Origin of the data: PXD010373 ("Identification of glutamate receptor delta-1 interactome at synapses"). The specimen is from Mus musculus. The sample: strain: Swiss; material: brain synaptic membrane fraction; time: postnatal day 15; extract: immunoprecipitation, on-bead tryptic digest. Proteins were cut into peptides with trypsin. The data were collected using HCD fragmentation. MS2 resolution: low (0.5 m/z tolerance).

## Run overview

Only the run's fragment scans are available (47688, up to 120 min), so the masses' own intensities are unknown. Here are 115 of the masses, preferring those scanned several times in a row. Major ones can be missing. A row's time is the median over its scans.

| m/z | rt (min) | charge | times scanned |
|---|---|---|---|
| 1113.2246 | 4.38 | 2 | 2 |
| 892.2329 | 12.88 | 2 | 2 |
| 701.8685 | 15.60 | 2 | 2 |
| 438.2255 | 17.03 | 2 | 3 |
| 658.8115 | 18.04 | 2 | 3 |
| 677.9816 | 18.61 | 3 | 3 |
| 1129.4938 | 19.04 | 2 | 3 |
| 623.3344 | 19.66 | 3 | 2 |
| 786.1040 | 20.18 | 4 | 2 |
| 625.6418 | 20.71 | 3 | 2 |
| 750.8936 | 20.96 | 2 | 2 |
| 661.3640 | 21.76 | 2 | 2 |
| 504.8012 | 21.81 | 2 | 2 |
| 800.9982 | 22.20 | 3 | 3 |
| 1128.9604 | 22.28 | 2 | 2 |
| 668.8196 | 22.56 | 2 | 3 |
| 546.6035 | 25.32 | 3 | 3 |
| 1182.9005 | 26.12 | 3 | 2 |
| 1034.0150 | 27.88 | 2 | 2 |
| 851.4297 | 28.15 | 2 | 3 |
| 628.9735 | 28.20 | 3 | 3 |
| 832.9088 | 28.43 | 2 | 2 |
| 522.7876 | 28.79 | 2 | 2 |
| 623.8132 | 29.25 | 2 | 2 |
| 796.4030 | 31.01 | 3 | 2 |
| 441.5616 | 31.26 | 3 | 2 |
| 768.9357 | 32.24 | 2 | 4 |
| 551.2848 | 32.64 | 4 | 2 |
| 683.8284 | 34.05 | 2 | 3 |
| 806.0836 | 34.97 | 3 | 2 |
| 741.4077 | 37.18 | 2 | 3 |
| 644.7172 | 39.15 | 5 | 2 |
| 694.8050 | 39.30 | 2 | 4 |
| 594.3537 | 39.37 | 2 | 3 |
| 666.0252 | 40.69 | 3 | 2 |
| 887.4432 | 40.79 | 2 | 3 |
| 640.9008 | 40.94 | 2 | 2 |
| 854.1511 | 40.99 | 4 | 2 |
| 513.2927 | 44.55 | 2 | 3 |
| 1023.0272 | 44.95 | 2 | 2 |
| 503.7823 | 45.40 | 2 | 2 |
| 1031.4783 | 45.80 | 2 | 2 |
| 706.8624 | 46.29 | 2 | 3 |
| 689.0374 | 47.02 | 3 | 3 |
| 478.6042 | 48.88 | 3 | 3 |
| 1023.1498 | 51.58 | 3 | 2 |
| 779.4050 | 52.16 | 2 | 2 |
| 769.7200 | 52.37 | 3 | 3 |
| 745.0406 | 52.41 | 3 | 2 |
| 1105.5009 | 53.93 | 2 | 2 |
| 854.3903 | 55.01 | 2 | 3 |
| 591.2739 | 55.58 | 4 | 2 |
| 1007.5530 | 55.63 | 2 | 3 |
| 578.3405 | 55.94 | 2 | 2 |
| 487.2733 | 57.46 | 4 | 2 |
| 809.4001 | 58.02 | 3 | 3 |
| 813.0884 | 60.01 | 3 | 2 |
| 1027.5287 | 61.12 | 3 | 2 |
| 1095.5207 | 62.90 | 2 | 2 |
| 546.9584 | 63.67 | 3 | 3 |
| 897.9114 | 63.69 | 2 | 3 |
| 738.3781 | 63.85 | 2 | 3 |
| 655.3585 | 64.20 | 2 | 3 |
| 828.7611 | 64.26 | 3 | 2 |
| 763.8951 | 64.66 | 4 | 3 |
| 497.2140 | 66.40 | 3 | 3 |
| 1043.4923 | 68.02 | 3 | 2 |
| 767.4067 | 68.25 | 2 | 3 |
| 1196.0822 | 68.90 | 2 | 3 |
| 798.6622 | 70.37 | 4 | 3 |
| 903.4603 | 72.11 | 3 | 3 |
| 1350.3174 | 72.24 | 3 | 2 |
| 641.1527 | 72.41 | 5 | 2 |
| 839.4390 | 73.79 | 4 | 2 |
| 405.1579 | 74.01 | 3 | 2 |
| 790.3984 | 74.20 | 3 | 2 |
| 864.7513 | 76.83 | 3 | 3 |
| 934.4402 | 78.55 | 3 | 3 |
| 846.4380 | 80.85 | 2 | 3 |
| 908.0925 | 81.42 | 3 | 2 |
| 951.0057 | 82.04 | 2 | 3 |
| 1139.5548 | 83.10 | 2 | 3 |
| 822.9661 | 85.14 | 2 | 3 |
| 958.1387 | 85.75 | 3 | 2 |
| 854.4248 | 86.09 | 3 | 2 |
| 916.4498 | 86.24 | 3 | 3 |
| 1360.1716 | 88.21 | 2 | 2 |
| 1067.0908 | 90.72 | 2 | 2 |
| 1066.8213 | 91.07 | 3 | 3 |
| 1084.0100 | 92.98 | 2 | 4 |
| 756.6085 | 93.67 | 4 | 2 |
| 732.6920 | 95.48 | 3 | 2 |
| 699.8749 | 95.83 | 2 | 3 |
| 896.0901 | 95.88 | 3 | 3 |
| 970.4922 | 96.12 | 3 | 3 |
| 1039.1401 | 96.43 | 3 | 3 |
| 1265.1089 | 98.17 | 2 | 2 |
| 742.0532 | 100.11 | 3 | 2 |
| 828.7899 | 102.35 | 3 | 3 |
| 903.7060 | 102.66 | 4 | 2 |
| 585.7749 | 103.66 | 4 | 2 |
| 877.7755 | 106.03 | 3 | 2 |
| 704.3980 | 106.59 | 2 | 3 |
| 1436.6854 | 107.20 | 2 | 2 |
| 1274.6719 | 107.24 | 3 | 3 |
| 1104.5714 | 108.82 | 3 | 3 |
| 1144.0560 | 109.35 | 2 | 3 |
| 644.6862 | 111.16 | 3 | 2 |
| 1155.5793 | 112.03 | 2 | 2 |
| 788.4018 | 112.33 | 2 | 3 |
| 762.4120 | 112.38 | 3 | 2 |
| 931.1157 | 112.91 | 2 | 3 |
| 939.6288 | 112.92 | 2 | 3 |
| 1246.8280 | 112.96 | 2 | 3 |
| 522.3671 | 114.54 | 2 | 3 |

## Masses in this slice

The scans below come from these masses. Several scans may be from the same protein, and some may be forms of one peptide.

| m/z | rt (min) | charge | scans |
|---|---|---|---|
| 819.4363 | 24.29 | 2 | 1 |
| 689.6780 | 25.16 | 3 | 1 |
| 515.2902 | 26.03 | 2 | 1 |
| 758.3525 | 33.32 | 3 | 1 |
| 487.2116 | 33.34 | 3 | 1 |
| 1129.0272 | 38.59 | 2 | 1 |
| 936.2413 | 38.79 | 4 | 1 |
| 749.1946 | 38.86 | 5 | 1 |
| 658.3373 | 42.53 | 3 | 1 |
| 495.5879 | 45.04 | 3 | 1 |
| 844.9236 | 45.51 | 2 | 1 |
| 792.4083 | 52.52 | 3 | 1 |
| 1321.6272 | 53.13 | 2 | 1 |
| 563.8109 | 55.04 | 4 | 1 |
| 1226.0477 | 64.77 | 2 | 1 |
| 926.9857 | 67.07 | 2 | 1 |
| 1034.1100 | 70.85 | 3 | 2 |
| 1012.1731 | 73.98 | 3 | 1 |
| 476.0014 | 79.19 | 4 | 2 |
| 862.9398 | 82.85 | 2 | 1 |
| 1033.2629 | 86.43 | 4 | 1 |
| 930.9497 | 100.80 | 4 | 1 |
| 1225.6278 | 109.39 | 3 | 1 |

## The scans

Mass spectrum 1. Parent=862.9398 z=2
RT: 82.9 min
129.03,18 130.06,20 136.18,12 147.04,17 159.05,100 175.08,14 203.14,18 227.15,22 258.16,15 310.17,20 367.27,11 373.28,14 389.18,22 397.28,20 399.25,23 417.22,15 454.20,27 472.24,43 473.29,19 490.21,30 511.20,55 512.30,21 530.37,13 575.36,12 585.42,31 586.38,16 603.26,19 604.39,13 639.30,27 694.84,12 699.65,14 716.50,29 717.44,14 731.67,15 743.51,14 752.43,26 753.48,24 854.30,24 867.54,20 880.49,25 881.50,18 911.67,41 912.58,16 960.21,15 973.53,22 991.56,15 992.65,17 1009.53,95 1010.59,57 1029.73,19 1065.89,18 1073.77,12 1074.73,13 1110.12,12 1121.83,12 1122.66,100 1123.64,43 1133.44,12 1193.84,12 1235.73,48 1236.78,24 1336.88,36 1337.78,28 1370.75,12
Match: MAWTLIEQLQGGSYK - 0.99
Peak identities: 136.18 = Y immonium | 147.04 = y1 | 159.05 = W immonium | 175.08 = a2 | 203.14 = b2 | 310.17 = y2 | 389.18 = b3 | 397.28 = y3 | 454.20 = y4 | 472.24 = b4-H2O | 490.21 = b4 | 511.20 = y5 | 512.30 = y5+i | 575.36 = a5 | 585.42 = b5-H2O | 603.26 = b5 | 639.30 = y6 | 716.50 = b6 | 717.44 = b6+i | 752.43 = y7 | 880.49 = y8 | 973.53 = b8 | 991.56 = y9-H2O | 1009.53 = y9 | 1010.59 = y9+i | 1122.66 = y10 | 1123.64 = y10+i | 1235.73 = y11 | 1236.78 = y11+i | 1336.88 = y12 | 1337.78 = y12+i

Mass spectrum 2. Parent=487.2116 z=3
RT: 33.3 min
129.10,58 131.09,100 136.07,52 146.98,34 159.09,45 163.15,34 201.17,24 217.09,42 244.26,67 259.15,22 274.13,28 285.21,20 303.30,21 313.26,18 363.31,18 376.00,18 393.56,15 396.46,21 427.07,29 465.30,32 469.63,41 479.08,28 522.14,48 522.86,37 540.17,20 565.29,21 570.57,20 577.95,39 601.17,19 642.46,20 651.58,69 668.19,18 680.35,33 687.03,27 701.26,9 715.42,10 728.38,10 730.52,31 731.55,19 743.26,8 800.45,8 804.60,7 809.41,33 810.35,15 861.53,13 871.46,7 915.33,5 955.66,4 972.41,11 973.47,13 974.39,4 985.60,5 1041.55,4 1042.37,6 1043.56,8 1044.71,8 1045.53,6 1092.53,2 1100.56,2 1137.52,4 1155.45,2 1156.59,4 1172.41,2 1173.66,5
Match: SAEEAYEDMMRK - 0.99
Peak identities: 129.10 = y1-H2O | 131.09 = a2 | 136.07 = Y immonium | 146.98 = y1 | 159.09 = b2 | 285.21 = y2-H2O | 303.30 = y2 | 522.14 = y8²⁺ | 565.29 = y4 | 642.46 = y10-H2O²⁺ | 651.58 = y10²⁺ | 680.35 = y5 | 687.03 = y11²⁺ | 809.41 = y6 | 810.35 = y6+i | 972.41 = y7 | 1043.56 = y8 | 1172.41 = y9

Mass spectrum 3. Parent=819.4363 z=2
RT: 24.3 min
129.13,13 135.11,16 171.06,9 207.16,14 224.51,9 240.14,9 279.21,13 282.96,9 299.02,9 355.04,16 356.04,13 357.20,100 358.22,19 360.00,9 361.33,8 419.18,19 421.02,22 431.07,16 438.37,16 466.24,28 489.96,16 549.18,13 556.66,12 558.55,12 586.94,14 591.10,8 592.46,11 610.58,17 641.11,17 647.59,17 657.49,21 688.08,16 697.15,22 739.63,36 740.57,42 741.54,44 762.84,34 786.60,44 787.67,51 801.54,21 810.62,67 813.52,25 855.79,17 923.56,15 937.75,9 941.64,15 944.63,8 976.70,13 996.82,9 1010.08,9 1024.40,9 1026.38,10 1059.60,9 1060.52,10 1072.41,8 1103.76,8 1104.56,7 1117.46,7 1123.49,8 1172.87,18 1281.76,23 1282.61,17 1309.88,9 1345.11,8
Match: VTQHFAKEPQDPLK - 0.90
Peak identities: 129.13 = y1-H2O | 357.20 = y3 | 358.22 = y3+i | 438.37 = a4 | 466.24 = b4 | 586.94 = y10²⁺ | 697.15 = y6 | 810.62 = precursor-H2O²⁺ | 923.56 = b8-H2O | 941.64 = b8 | 1172.87 = y10 | 1281.76 = b11 | 1282.61 = b11+i | 1309.88 = y11

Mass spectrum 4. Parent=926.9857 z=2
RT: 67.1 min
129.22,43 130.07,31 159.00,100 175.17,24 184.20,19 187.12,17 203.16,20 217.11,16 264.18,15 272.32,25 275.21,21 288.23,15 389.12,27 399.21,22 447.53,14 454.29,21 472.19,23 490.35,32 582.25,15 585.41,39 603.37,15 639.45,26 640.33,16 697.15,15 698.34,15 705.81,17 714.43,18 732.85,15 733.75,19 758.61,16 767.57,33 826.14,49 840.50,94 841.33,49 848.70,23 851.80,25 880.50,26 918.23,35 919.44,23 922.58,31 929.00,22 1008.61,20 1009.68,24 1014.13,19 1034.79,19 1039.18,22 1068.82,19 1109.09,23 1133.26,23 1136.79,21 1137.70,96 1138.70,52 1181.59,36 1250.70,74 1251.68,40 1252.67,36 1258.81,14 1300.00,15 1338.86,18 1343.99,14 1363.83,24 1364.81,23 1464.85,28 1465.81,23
Against scan 1, the neutral mass is about 128.09 Da heavier. Recurring here: that scan's b2, b3, b4 and b5. Moved by the same mass: that scan's y1 to 275.21 (y2 here), y4 to 582.25 (y5 here), y5 to 639.45 (y6 here), y6 to 767.57 (y7 here), y7 to 880.50 (y8 here).
Match: MAWTLIEQLQGGSYKK - 0.99
Peak identities: 129.22 = y1-H2O | 159.00 = W immonium | 175.17 = a2 | 203.16 = b2 | 275.21 = y2 | 389.12 = b3 | 472.19 = b4-H2O | 490.35 = b4 | 582.25 = y5 | 585.41 = b5-H2O | 603.37 = b5 | 639.45 = y6 | 698.34 = b6-H2O | 767.57 = y7 | 826.14 = y14²⁺ | 880.50 = y8 | 918.23 = precursor-H2O²⁺ | 1008.61 = y9 | 1137.70 = y10 | 1138.70 = y10+i | 1250.70 = y11 | 1251.68 = y11+i | 1363.83 = y12 | 1364.81 = y12+i | 1464.85 = y13 | 1465.81 = y13+i

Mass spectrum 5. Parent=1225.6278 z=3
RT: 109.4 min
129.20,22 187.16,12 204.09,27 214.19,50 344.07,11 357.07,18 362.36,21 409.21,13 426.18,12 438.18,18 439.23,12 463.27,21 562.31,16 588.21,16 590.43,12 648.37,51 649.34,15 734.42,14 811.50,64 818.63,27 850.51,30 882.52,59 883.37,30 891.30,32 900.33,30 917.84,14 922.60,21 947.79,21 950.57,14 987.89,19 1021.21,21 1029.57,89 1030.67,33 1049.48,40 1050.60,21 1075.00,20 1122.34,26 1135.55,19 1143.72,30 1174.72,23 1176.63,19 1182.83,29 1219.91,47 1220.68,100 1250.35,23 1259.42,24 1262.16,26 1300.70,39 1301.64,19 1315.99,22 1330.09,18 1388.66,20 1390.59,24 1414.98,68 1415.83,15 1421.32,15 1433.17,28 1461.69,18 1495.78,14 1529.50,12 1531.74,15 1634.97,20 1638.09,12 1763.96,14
Match: QLDVYNLTARPIIDSVLEGYNGTIFAYGQTGTGK - 0.99
Peak identities: 129.20 = y1-H2O | 187.16 = y2-NH3 | 204.09 = y2 | 214.19 = a2 | 362.36 = y4 | 463.27 = y5 | 588.21 = b10²⁺ | 648.37 = y7 | 649.34 = y7+i | 811.50 = y8 | 850.51 = b15²⁺ | 882.52 = y9 | 883.37 = y9+i | 900.33 = b16²⁺ | 947.79 = b17-H2O²⁺ | 1021.21 = b18²⁺ | 1029.57 = y10 | 1030.67 = y10+i | 1049.48 = b19²⁺ | 1122.34 = b20-H2O²⁺ | 1174.72 = b10 | 1219.91 = precursor-H2O³⁺ | 1300.70 = y13 | 1301.64 = y13+i | 1414.98 = y27²⁺ or y14 | 1433.17 = b26²⁺ | 1634.97 = y16 | 1763.96 = y17

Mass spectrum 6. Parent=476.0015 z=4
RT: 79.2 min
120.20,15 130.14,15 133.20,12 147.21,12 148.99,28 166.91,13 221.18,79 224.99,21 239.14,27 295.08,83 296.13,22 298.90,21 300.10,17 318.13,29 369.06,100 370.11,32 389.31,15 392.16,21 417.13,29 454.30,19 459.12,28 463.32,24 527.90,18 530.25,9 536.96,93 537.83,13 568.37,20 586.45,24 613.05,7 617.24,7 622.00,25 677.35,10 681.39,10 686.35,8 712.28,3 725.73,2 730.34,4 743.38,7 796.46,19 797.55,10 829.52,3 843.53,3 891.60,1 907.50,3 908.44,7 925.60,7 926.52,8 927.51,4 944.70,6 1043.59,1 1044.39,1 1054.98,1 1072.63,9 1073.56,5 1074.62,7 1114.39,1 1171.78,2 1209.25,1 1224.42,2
Match: ADMVIEAVFEDLGVKHK - 0.99
Peak identities: 120.20 = F immonium | 130.14 = y1-NH3 | 147.21 = y1 | 318.13 = b3 | 417.13 = b4 | 454.30 = y8-H2O²⁺ | 463.32 = y8²⁺ | 527.90 = y9-H2O²⁺ | 530.25 = b5 | 536.96 = y9²⁺ | 568.37 = y5 | 586.45 = y10²⁺ | 613.05 = y11-H2O²⁺ | 622.00 = y11²⁺ | 677.35 = y12-H2O²⁺ | 681.39 = y6 | 686.35 = y12²⁺ | 712.28 = b7-H2O | 730.34 = b7 | 743.38 = y13²⁺ | 796.46 = y7 | 797.55 = y7+i | 829.52 = b8 | 908.44 = y8-NH3 | 925.60 = y8 | 1072.63 = y9 | 1073.56 = y9+i | 1171.78 = y10

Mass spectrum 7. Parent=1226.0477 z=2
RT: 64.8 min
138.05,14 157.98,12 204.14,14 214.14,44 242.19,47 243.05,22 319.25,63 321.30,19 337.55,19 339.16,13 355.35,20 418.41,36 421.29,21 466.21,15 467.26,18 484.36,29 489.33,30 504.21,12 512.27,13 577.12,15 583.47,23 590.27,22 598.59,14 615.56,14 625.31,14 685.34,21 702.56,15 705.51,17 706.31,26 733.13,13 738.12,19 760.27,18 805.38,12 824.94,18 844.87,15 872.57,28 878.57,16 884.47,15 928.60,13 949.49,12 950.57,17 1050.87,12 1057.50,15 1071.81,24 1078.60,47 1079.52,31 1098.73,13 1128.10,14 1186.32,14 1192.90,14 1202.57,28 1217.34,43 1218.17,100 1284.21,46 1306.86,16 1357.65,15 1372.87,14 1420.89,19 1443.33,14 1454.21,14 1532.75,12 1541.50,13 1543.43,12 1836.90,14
Match: QILEMSAEEDNLEEDDTAVSGR - 0.99
Peak identities: 214.14 = a2 | 242.19 = b2 | 319.25 = y3 | 355.35 = b3 | 418.41 = y4 | 467.26 = b4-NH3 | 484.36 = b4 | 489.33 = y5 | 590.27 = y6 | 685.34 = b6-NH3 | 702.56 = b6 | 705.51 = y7 | 884.47 = b8-H2O | 949.49 = y9 | 1078.60 = y10 | 1079.52 = y10+i | 1217.34 = precursor-H2O²⁺ | 1532.75 = y14-NH3 | 1836.90 = y17

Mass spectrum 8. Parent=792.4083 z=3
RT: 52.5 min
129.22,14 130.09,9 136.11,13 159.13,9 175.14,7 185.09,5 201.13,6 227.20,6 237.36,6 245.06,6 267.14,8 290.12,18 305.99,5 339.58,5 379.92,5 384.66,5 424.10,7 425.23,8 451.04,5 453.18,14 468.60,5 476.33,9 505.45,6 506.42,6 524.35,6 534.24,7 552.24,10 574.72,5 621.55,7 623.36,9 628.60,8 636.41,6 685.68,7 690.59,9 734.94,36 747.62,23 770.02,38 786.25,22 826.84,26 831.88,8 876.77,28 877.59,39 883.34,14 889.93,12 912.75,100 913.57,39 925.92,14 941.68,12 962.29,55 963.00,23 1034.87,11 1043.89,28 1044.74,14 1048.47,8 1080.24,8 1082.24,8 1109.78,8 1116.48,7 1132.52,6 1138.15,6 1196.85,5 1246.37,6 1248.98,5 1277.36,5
Match: TGMYVATLAGSQSPKPLMVHMR - 0.99
Peak identities: 136.11 = Y immonium | 159.13 = b2 | 175.14 = y1 | 290.12 = b3 | 425.23 = y3-H2O | 453.18 = b4 | 506.42 = y8²⁺ | 534.24 = b5-H2O | 552.24 = b5 | 623.36 = b6 | 770.02 = y14²⁺ | 826.84 = y15²⁺ | 876.77 = y16²⁺ | 883.34 = y7 | 912.75 = y17²⁺ | 962.29 = y18²⁺ | 1043.89 = y19²⁺

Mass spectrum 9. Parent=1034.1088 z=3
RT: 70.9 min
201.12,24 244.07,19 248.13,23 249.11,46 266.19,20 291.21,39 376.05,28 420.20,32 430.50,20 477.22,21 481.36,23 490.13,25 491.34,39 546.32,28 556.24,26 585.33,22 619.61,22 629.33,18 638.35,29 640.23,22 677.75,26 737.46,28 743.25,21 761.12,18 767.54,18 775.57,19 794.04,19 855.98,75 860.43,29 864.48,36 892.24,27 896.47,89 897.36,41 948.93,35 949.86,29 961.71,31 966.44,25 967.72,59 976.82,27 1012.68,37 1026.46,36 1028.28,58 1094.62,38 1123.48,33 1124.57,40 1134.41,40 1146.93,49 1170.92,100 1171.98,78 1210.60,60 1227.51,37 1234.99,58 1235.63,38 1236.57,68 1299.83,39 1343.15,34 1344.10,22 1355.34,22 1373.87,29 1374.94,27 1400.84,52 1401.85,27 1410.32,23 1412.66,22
Match: QHPLADGSATMEDMNEYSNIEEFAEGSK - 0.99
Peak identities: 248.13 = b2-H2O | 266.19 = b2 | 291.21 = y3 | 420.20 = y4 | 490.13 = b10²⁺ | 491.34 = y5 | 638.35 = y6 | 677.75 = b13²⁺ | 743.25 = b14²⁺ | 767.54 = y7 | 860.43 = b9-NH3 | 864.48 = b16²⁺ | 896.47 = y8 | 897.36 = y8+i | 1028.28 = precursor-H2O³⁺ | 1123.48 = y10 | 1210.60 = y11 | 1373.87 = y12 | 1374.94 = y12+i

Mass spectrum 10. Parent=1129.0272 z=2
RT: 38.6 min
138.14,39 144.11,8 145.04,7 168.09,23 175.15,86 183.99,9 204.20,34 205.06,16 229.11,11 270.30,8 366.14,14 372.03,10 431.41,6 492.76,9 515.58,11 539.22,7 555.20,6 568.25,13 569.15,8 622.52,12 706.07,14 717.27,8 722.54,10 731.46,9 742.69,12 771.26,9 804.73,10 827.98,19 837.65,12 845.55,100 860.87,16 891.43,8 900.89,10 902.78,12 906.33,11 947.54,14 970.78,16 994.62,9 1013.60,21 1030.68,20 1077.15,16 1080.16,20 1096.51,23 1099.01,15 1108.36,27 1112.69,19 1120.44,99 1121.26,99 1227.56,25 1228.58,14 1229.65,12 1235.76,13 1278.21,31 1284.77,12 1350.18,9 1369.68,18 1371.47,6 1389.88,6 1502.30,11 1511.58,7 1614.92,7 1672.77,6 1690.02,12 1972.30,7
Match: HMALDMGNEIDTQNRQIDR - 0.90
Peak identities: 175.15 = y1 | 568.25 = b5 | 845.55 = y14²⁺ | 1013.60 = y8-NH3 | 1030.68 = y8 | 1112.69 = b10 | 1120.44 = precursor-H2O²⁺ | 1227.56 = b11 | 1228.58 = b11+i | 1369.68 = y11-H2O | 1672.77 = y14-NH3 | 1690.02 = y14

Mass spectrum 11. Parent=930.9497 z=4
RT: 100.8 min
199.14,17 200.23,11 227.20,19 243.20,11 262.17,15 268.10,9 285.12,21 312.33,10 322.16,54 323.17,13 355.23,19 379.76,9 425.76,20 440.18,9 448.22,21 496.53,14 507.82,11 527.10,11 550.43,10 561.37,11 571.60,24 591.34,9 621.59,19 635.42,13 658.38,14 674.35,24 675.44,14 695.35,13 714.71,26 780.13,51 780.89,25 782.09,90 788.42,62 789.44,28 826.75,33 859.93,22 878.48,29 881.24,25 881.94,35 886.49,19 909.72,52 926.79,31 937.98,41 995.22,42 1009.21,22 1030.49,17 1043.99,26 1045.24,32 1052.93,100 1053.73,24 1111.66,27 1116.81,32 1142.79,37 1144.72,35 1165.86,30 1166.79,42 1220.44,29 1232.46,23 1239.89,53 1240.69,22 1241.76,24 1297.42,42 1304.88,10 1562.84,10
Match: FHYLLNPEQVFNLDNGGPTPGLNFFHDTPDFR selected as M+2 - 0.70 or FHYLLNPEQVFNLDN[+0.9840]GGPTPGLNFFHDTPDFR selected as M+1 - 0.25
Peak identities, taking the likeliest candidate: 285.12 = b2 | 322.16 = y2 | 448.22 = b3 | 507.82 = b8²⁺ | 561.37 = b4 | 591.34 = y9²⁺ | 621.59 = b10²⁺ | 635.42 = y5 | 674.35 = b5 | 782.09 = y13²⁺ | 788.42 = b6 | 789.44 = b6+i | 826.75 = y22³⁺ | 859.93 = y23³⁺ | 881.24 = y15²⁺ | 909.72 = y16²⁺ | 937.98 = y17²⁺ | 995.22 = y18²⁺ | 1052.93 = y19²⁺ | 1142.79 = b9 | 1165.86 = y21²⁺ | 1239.89 = y22²⁺ | 1241.76 = b10 | 1562.84 = y13

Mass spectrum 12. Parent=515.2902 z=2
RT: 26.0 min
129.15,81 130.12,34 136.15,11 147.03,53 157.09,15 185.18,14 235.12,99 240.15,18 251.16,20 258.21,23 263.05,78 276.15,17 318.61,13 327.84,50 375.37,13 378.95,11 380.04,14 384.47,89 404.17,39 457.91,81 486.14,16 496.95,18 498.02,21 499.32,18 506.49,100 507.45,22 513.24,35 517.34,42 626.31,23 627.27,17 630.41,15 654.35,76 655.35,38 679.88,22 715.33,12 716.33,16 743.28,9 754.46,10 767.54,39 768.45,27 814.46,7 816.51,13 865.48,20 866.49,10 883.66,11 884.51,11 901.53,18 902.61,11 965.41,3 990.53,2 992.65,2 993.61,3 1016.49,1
Match: DFLHIKEK - 0.99
Peak identities: 129.15 = y1-H2O | 147.03 = y1 | 235.12 = a2 | 258.21 = y2-H2O | 263.05 = b2 | 276.15 = y2 | 327.84 = y5²⁺ | 375.37 = y6-H2O²⁺ | 384.47 = y6²⁺ | 404.17 = y3 | 457.91 = y7²⁺ | 499.32 = y4-H2O | 506.49 = precursor-H2O²⁺ | 513.24 = b4 | 517.34 = y4 | 626.31 = b5 | 654.35 = y5 | 655.35 = y5+i | 754.46 = b6 | 767.54 = y6 | 865.48 = b7-H2O | 866.49 = b7-H2O+i

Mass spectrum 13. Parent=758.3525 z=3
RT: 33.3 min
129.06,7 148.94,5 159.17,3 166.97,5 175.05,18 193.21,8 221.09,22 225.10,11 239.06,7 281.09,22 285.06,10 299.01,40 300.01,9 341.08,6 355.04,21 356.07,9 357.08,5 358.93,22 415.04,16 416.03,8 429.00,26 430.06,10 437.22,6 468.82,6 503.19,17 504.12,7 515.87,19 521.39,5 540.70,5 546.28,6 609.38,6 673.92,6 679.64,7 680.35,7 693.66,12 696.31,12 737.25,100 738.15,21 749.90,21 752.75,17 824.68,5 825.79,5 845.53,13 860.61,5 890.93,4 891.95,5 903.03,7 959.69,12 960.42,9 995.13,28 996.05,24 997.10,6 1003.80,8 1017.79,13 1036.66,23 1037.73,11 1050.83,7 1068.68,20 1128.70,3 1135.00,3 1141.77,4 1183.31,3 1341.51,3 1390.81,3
Match: HM[+15.9949]ALDMGNEIDTQNRQIDR - 0.99
Peak identities: 175.05 = y1 | 285.06 = b2 | 515.87 = y8²⁺ | 737.25 = b13²⁺ | 752.75 = precursor-H2O³⁺ | 845.53 = y14²⁺ | 903.03 = y15²⁺ | 959.69 = y16²⁺ | 995.13 = y17²⁺ | 1068.68 = y18²⁺

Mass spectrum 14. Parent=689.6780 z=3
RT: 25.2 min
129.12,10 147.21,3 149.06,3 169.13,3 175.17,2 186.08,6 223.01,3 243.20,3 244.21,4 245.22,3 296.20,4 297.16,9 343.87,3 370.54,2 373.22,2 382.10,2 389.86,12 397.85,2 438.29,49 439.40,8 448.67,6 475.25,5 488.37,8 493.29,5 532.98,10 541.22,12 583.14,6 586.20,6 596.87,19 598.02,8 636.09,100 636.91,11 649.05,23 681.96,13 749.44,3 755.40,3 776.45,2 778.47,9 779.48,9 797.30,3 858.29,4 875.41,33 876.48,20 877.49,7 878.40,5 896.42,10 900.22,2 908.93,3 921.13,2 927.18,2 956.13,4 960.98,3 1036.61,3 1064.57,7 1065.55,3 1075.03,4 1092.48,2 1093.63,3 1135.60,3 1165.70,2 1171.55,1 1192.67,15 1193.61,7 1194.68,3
Match: LHRQEMTPAQPPGSSFQR - 0.90
Peak identities: 175.17 = y1 | 389.86 = y7²⁺ | 438.29 = y8²⁺ | 488.37 = b8-H2O²⁺ | 532.98 = b9²⁺ | 596.87 = b10²⁺ | 778.47 = y7 | 875.41 = y8 | 876.48 = y8+i | 896.42 = b7 | 908.93 = y16²⁺ | 1064.57 = b9 | 1065.55 = b9+i | 1171.55 = y11 | 1192.67 = b10 | 1193.61 = b10+i

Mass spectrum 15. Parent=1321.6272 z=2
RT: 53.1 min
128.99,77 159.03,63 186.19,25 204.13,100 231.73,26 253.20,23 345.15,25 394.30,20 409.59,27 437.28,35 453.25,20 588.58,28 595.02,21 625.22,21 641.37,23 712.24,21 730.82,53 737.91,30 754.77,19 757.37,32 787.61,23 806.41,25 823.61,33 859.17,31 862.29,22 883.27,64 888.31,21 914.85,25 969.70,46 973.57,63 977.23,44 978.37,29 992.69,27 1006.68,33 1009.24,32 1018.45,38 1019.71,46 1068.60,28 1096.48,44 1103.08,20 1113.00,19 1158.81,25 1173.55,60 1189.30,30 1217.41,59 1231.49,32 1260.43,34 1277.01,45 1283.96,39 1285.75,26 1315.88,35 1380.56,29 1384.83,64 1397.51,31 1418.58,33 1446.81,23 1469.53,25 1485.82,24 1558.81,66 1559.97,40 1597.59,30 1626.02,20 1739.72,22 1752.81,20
Match: no reliable match

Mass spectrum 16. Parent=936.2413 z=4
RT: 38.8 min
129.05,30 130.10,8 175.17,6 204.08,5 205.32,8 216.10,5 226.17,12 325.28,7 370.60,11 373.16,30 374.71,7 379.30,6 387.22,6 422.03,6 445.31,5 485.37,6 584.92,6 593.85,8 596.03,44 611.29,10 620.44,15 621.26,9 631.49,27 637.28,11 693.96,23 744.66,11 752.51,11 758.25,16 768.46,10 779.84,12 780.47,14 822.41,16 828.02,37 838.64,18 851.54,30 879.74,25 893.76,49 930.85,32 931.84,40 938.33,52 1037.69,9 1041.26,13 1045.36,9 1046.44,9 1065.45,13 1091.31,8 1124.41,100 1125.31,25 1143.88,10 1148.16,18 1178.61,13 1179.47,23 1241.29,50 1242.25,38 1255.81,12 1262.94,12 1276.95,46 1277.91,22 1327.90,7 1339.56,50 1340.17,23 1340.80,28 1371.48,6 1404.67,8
Match: RTDPATPVVKPVPEAPKGGEAEEPVPKPYSQDLSR - 0.90
Peak identities: 129.05 = a1 | 175.17 = y1 | 370.60 = b7²⁺ | 373.16 = b3 | 596.03 = y10²⁺ | 631.49 = b12²⁺ | 693.96 = y12²⁺ | 744.66 = b14²⁺ | 752.51 = y21³⁺ | 779.84 = b15²⁺ | 828.02 = y23³⁺ | 838.64 = b8 | 851.54 = b25³⁺ or y7-NH3 | 931.84 = precursor-H2O⁴⁺ | 1037.69 = a10 | 1065.45 = b10 | 1124.41 = y32³⁺ | 1178.61 = b23²⁺ | 1241.29 = y23²⁺ | 1276.95 = b25²⁺ | 1339.56 = y25²⁺

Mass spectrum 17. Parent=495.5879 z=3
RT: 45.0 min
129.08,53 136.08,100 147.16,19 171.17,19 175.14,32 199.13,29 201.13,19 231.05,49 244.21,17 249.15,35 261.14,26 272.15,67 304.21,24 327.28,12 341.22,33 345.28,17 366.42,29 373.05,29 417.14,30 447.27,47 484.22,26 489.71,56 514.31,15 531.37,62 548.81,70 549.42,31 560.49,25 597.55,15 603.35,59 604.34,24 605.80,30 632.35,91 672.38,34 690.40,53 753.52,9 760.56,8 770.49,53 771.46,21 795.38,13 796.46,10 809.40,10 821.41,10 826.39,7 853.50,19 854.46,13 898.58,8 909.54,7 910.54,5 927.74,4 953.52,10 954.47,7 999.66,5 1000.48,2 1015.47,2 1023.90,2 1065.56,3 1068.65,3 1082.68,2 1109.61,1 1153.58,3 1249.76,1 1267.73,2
Match: RALFDSYTNLER - 0.99
Peak identities: 129.08 = a1 | 136.08 = Y immonium | 171.17 = b3²⁺ | 175.14 = y1 | 304.21 = y2 | 341.22 = b3 | 417.14 = y3 | 489.71 = precursor-H2O³⁺ | 514.31 = y4-NH3 | 531.37 = y4 | 603.35 = b5 | 604.34 = b5+i | 632.35 = y5 | 672.38 = b6-H2O | 690.40 = b6 | 795.38 = y6 | 853.50 = b7 | 854.46 = b7+i | 1068.65 = b9 | 1153.58 = a10

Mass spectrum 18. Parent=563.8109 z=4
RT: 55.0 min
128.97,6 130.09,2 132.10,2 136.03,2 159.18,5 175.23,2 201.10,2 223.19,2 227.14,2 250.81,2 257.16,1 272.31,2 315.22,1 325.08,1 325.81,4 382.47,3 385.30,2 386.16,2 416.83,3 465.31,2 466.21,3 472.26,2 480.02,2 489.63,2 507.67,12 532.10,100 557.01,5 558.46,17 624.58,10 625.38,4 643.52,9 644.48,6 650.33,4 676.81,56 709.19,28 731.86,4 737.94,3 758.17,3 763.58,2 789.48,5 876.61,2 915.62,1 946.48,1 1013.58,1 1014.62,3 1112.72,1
Match: GAPPGYRPSAWVHLLHQLPR - 0.99
Peak identities: 128.97 = b2 | 136.03 = Y immonium | 159.18 = W immonium | 175.23 = y1 | 325.81 = y5²⁺ | 382.47 = y6²⁺ | 507.67 = y8²⁺ | 557.01 = y9²⁺ | 650.33 = y5 | 676.81 = y17³⁺ or y11-NH3²⁺ | 709.19 = y18³⁺ | 763.58 = y6

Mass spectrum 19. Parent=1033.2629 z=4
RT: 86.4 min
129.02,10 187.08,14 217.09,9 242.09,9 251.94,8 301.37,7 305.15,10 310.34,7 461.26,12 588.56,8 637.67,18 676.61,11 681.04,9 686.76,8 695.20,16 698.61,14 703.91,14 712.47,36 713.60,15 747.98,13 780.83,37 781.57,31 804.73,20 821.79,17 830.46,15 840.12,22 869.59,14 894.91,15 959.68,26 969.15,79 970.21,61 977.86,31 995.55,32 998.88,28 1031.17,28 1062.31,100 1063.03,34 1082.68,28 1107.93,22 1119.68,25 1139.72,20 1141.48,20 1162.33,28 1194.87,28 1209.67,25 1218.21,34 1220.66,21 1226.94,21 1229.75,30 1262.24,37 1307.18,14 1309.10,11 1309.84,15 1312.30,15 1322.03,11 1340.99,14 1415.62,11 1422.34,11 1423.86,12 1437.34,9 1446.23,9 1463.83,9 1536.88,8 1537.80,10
Match: FNQAIAHPGEMVGALAAQSLGEPATQMTLNTFHYAGVSAK selected as M+1 - 0.85 or something unlisted - 0.15
Peak identities: 129.02 = y1-H2O | 305.15 = y3 | 461.26 = y5 or b4 | 695.20 = y7 | 712.47 = b14²⁺ | 804.73 = b16²⁺ | 840.12 = b17²⁺ | 969.15 = y18²⁺ | 1062.31 = y20²⁺ | 1162.33 = y22²⁺ or y34³⁺ | 1423.86 = b14 | 1536.88 = b15

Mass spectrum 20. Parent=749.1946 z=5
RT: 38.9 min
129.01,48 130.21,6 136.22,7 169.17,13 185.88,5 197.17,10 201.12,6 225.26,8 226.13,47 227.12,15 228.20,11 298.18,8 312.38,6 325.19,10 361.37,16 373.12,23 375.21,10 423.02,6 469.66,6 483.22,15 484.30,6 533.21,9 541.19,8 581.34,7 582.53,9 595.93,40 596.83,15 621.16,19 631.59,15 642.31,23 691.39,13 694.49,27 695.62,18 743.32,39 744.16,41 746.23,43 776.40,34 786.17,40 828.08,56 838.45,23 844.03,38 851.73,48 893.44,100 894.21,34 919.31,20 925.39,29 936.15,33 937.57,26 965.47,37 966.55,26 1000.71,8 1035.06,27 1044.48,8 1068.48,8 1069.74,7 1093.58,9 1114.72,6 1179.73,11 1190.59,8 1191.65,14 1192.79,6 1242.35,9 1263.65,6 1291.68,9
The same neutral mass as scan 16, at another charge and at about the same time. Recurring here: scan 16's b3, b8, b12²⁺, y10²⁺ and y23³⁺.
Match: RTDPATPVVKPVPEAPKGGEAEEPVPKPYSQDLSR - 0.99
Peak identities: 129.01 = a1 | 136.22 = Y immonium | 373.12 = b3 | 375.21 = y3 | 483.22 = y8²⁺ | 533.21 = b10²⁺ | 541.19 = b5 | 595.93 = y10²⁺ | 631.59 = b12²⁺ | 642.31 = b6 | 743.32 = b22³⁺ | 786.17 = b23³⁺ | 828.08 = y23³⁺ | 838.45 = b8 | 851.73 = b25³⁺ | 893.44 = y25³⁺ | 936.15 = y26³⁺ | 937.57 = b9 | 965.47 = y8 | 966.55 = y8+i | 1035.06 = y19-H2O²⁺ | 1044.48 = y19²⁺ | 1093.58 = y9 | 1190.59 = y10

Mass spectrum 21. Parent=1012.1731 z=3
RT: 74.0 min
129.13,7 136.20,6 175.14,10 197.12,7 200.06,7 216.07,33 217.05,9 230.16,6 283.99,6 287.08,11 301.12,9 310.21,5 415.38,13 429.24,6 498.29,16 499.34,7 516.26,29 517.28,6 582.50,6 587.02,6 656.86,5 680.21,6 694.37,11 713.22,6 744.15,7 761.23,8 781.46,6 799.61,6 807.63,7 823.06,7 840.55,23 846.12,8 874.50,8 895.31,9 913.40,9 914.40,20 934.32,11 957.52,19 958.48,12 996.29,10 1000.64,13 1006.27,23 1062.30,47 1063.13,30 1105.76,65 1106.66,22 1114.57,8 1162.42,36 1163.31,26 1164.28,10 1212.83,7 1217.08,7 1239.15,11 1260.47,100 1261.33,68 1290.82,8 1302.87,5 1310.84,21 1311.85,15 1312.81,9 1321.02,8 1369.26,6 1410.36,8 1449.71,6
Match: SQAQTPVLSPSLPDMSLSTHPSVQAGGWR - 0.90
Peak identities: 175.14 = y1 | 216.07 = b2 | 287.08 = b3 | 415.38 = b4 | 498.29 = b5-H2O | 499.34 = b5-H2O+i | 516.26 = b5 | 517.28 = b5+i | 694.37 = b7-H2O | 840.55 = y24³⁺ | 874.50 = y25³⁺ | 913.40 = y17²⁺ | 957.52 = y9 | 958.48 = y9+i | 1006.27 = precursor-H2O³⁺ | 1062.30 = y20²⁺ | 1105.76 = y21²⁺ | 1162.42 = y22²⁺ | 1260.47 = y24²⁺ | 1310.84 = y25²⁺ | 1410.36 = y27²⁺

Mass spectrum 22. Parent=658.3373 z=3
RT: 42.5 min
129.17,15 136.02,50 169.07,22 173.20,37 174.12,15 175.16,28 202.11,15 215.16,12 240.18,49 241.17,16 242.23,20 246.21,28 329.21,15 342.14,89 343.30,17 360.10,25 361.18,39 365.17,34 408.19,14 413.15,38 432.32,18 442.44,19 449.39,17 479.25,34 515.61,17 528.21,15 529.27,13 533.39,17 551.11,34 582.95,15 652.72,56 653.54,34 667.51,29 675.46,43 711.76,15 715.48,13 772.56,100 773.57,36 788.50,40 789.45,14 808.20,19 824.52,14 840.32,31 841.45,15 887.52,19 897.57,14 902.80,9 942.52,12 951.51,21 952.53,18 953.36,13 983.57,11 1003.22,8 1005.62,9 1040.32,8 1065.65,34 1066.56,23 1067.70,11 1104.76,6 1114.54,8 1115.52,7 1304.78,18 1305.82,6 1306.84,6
Match: QRAAGALGSASSGSMPNLAAR - 0.98
Peak identities: 175.16 = y1 | 246.21 = y2 | 442.44 = b10²⁺ | 652.72 = precursor-H2O³⁺ | 715.48 = b16²⁺ | 772.56 = y7 or b17²⁺ | 1114.54 = b13

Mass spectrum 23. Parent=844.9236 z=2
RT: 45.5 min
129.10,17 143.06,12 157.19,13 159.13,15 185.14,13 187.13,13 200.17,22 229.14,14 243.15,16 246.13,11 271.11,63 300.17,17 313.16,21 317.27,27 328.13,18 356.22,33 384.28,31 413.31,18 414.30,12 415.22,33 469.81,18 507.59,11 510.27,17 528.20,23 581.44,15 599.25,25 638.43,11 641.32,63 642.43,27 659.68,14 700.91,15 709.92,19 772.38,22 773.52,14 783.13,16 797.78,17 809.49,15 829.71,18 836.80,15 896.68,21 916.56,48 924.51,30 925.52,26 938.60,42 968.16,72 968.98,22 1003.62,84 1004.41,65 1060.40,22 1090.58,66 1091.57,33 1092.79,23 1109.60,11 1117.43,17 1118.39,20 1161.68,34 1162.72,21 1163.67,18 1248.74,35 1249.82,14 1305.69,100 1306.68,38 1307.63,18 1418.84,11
Match: AAGALGSASSGSMPNLAAR - 0.99
Peak identities: 143.06 = b2 | 157.19 = y1-H2O | 200.17 = b3 | 229.14 = y2-NH3 | 243.15 = a4 | 246.13 = y2 | 271.11 = b4 | 300.17 = y3-NH3 | 317.27 = y3 | 356.22 = a5 | 384.28 = b5 | 413.31 = a6 or y4-NH3 | 510.27 = b7-H2O | 528.20 = b7 | 581.44 = b8-H2O or y12²⁺ | 599.25 = b8 | 641.32 = y6 | 642.43 = y6+i | 709.92 = y15²⁺ | 772.38 = y7 | 809.49 = y18²⁺ | 836.80 = precursor-NH3²⁺ | 916.56 = y9 | 1003.62 = y10 | 1090.58 = y11 | 1091.57 = y11+i | 1161.68 = y12 | 1162.72 = y12+i | 1248.74 = y13 | 1249.82 = y13+i | 1305.69 = y14 | 1306.68 = y14+i | 1418.84 = y15

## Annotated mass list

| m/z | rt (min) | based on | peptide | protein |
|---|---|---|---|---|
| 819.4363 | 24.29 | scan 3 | VTQHFAKEPQDPLK | Bsn |
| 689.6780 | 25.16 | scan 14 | LHRQEMTPAQPPGSSFQR | Ccdc137 |
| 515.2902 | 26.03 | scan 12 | DFLHIKEK | Cacnb4 (or a close relative) |
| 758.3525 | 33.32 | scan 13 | HM[+15.9949]ALDMGNEIDTQNRQIDR | Snap25 |
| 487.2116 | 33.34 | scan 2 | SAEEAYEDMMRK | Bsn |
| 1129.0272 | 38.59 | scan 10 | HMALDMGNEIDTQNRQIDR | Snap25 |
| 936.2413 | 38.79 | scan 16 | RTDPATPVVKPVPEAPKGGEAEEPVPKPYSQDLSR | Bsn |
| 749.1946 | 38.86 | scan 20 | RTDPATPVVKPVPEAPKGGEAEEPVPKPYSQDLSR | Bsn |
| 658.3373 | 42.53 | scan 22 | QRAAGALGSASSGSMPNLAAR | Frmd4a |
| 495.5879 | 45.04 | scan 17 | RALFDSYTNLER | Abi2 |
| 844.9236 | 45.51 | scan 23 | AAGALGSASSGSMPNLAAR | Frmd4a |
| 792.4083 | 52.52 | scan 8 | TGMYVATLAGSQSPKPLMVHMR | Slc6a7 |
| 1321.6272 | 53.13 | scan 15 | no label | - |
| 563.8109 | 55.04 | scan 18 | GAPPGYRPSAWVHLLHQLPR | Ttyh1 |
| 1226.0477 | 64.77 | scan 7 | QILEMSAEEDNLEEDDTAVSGR | Bsn |
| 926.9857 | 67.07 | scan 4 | MAWTLIEQLQGGSYKK | Gabbr1 |
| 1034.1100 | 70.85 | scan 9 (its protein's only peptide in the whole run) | QHPLADGSATMEDMNEYSNIEEFAEGSK | Hnrnpdl (rests on one peptide) |
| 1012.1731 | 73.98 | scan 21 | SQAQTPVLSPSLPDMSLSTHPSVQAGGWR | Apc |
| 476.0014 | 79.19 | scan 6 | ADMVIEAVFEDLGVKHK | Hadha |
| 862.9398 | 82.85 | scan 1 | MAWTLIEQLQGGSYK | Gabbr1 |
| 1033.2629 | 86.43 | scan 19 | FNQAIAHPGEMVGALAAQSLGEPATQMTLNTFHYAGVSAK selected as M+1 | Polr2a |
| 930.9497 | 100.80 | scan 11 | FHYLLNPEQVFNLDNGGPTPGLNFFHDTPDFR selected as M+2 (uncertain) | Dgkg |
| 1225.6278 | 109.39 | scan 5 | QLDVYNLTARPIIDSVLEGYNGTIFAYGQTGTGK | Kif3a |

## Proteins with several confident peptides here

- Scans 1 and 4: 2 peptides of Gamma-aminobutyric acid type B receptor subunit 1 (Gabbr1, Q9WV18). These scans cover residues 533-548 of its 960 residues.
- Scans 2, 3, 7, 16 and 20: 4 peptides of Protein bassoon (Bsn, O88737). These scans cover residues 654-688, 860-881, 1193-1204 and 1353-1366 of its 3942 residues.
- Scans 22 and 23: 2 peptides of FERM domain-containing protein 4A (Frmd4a, Q8BIE6). These scans cover residues 772-792 of its 1020 residues.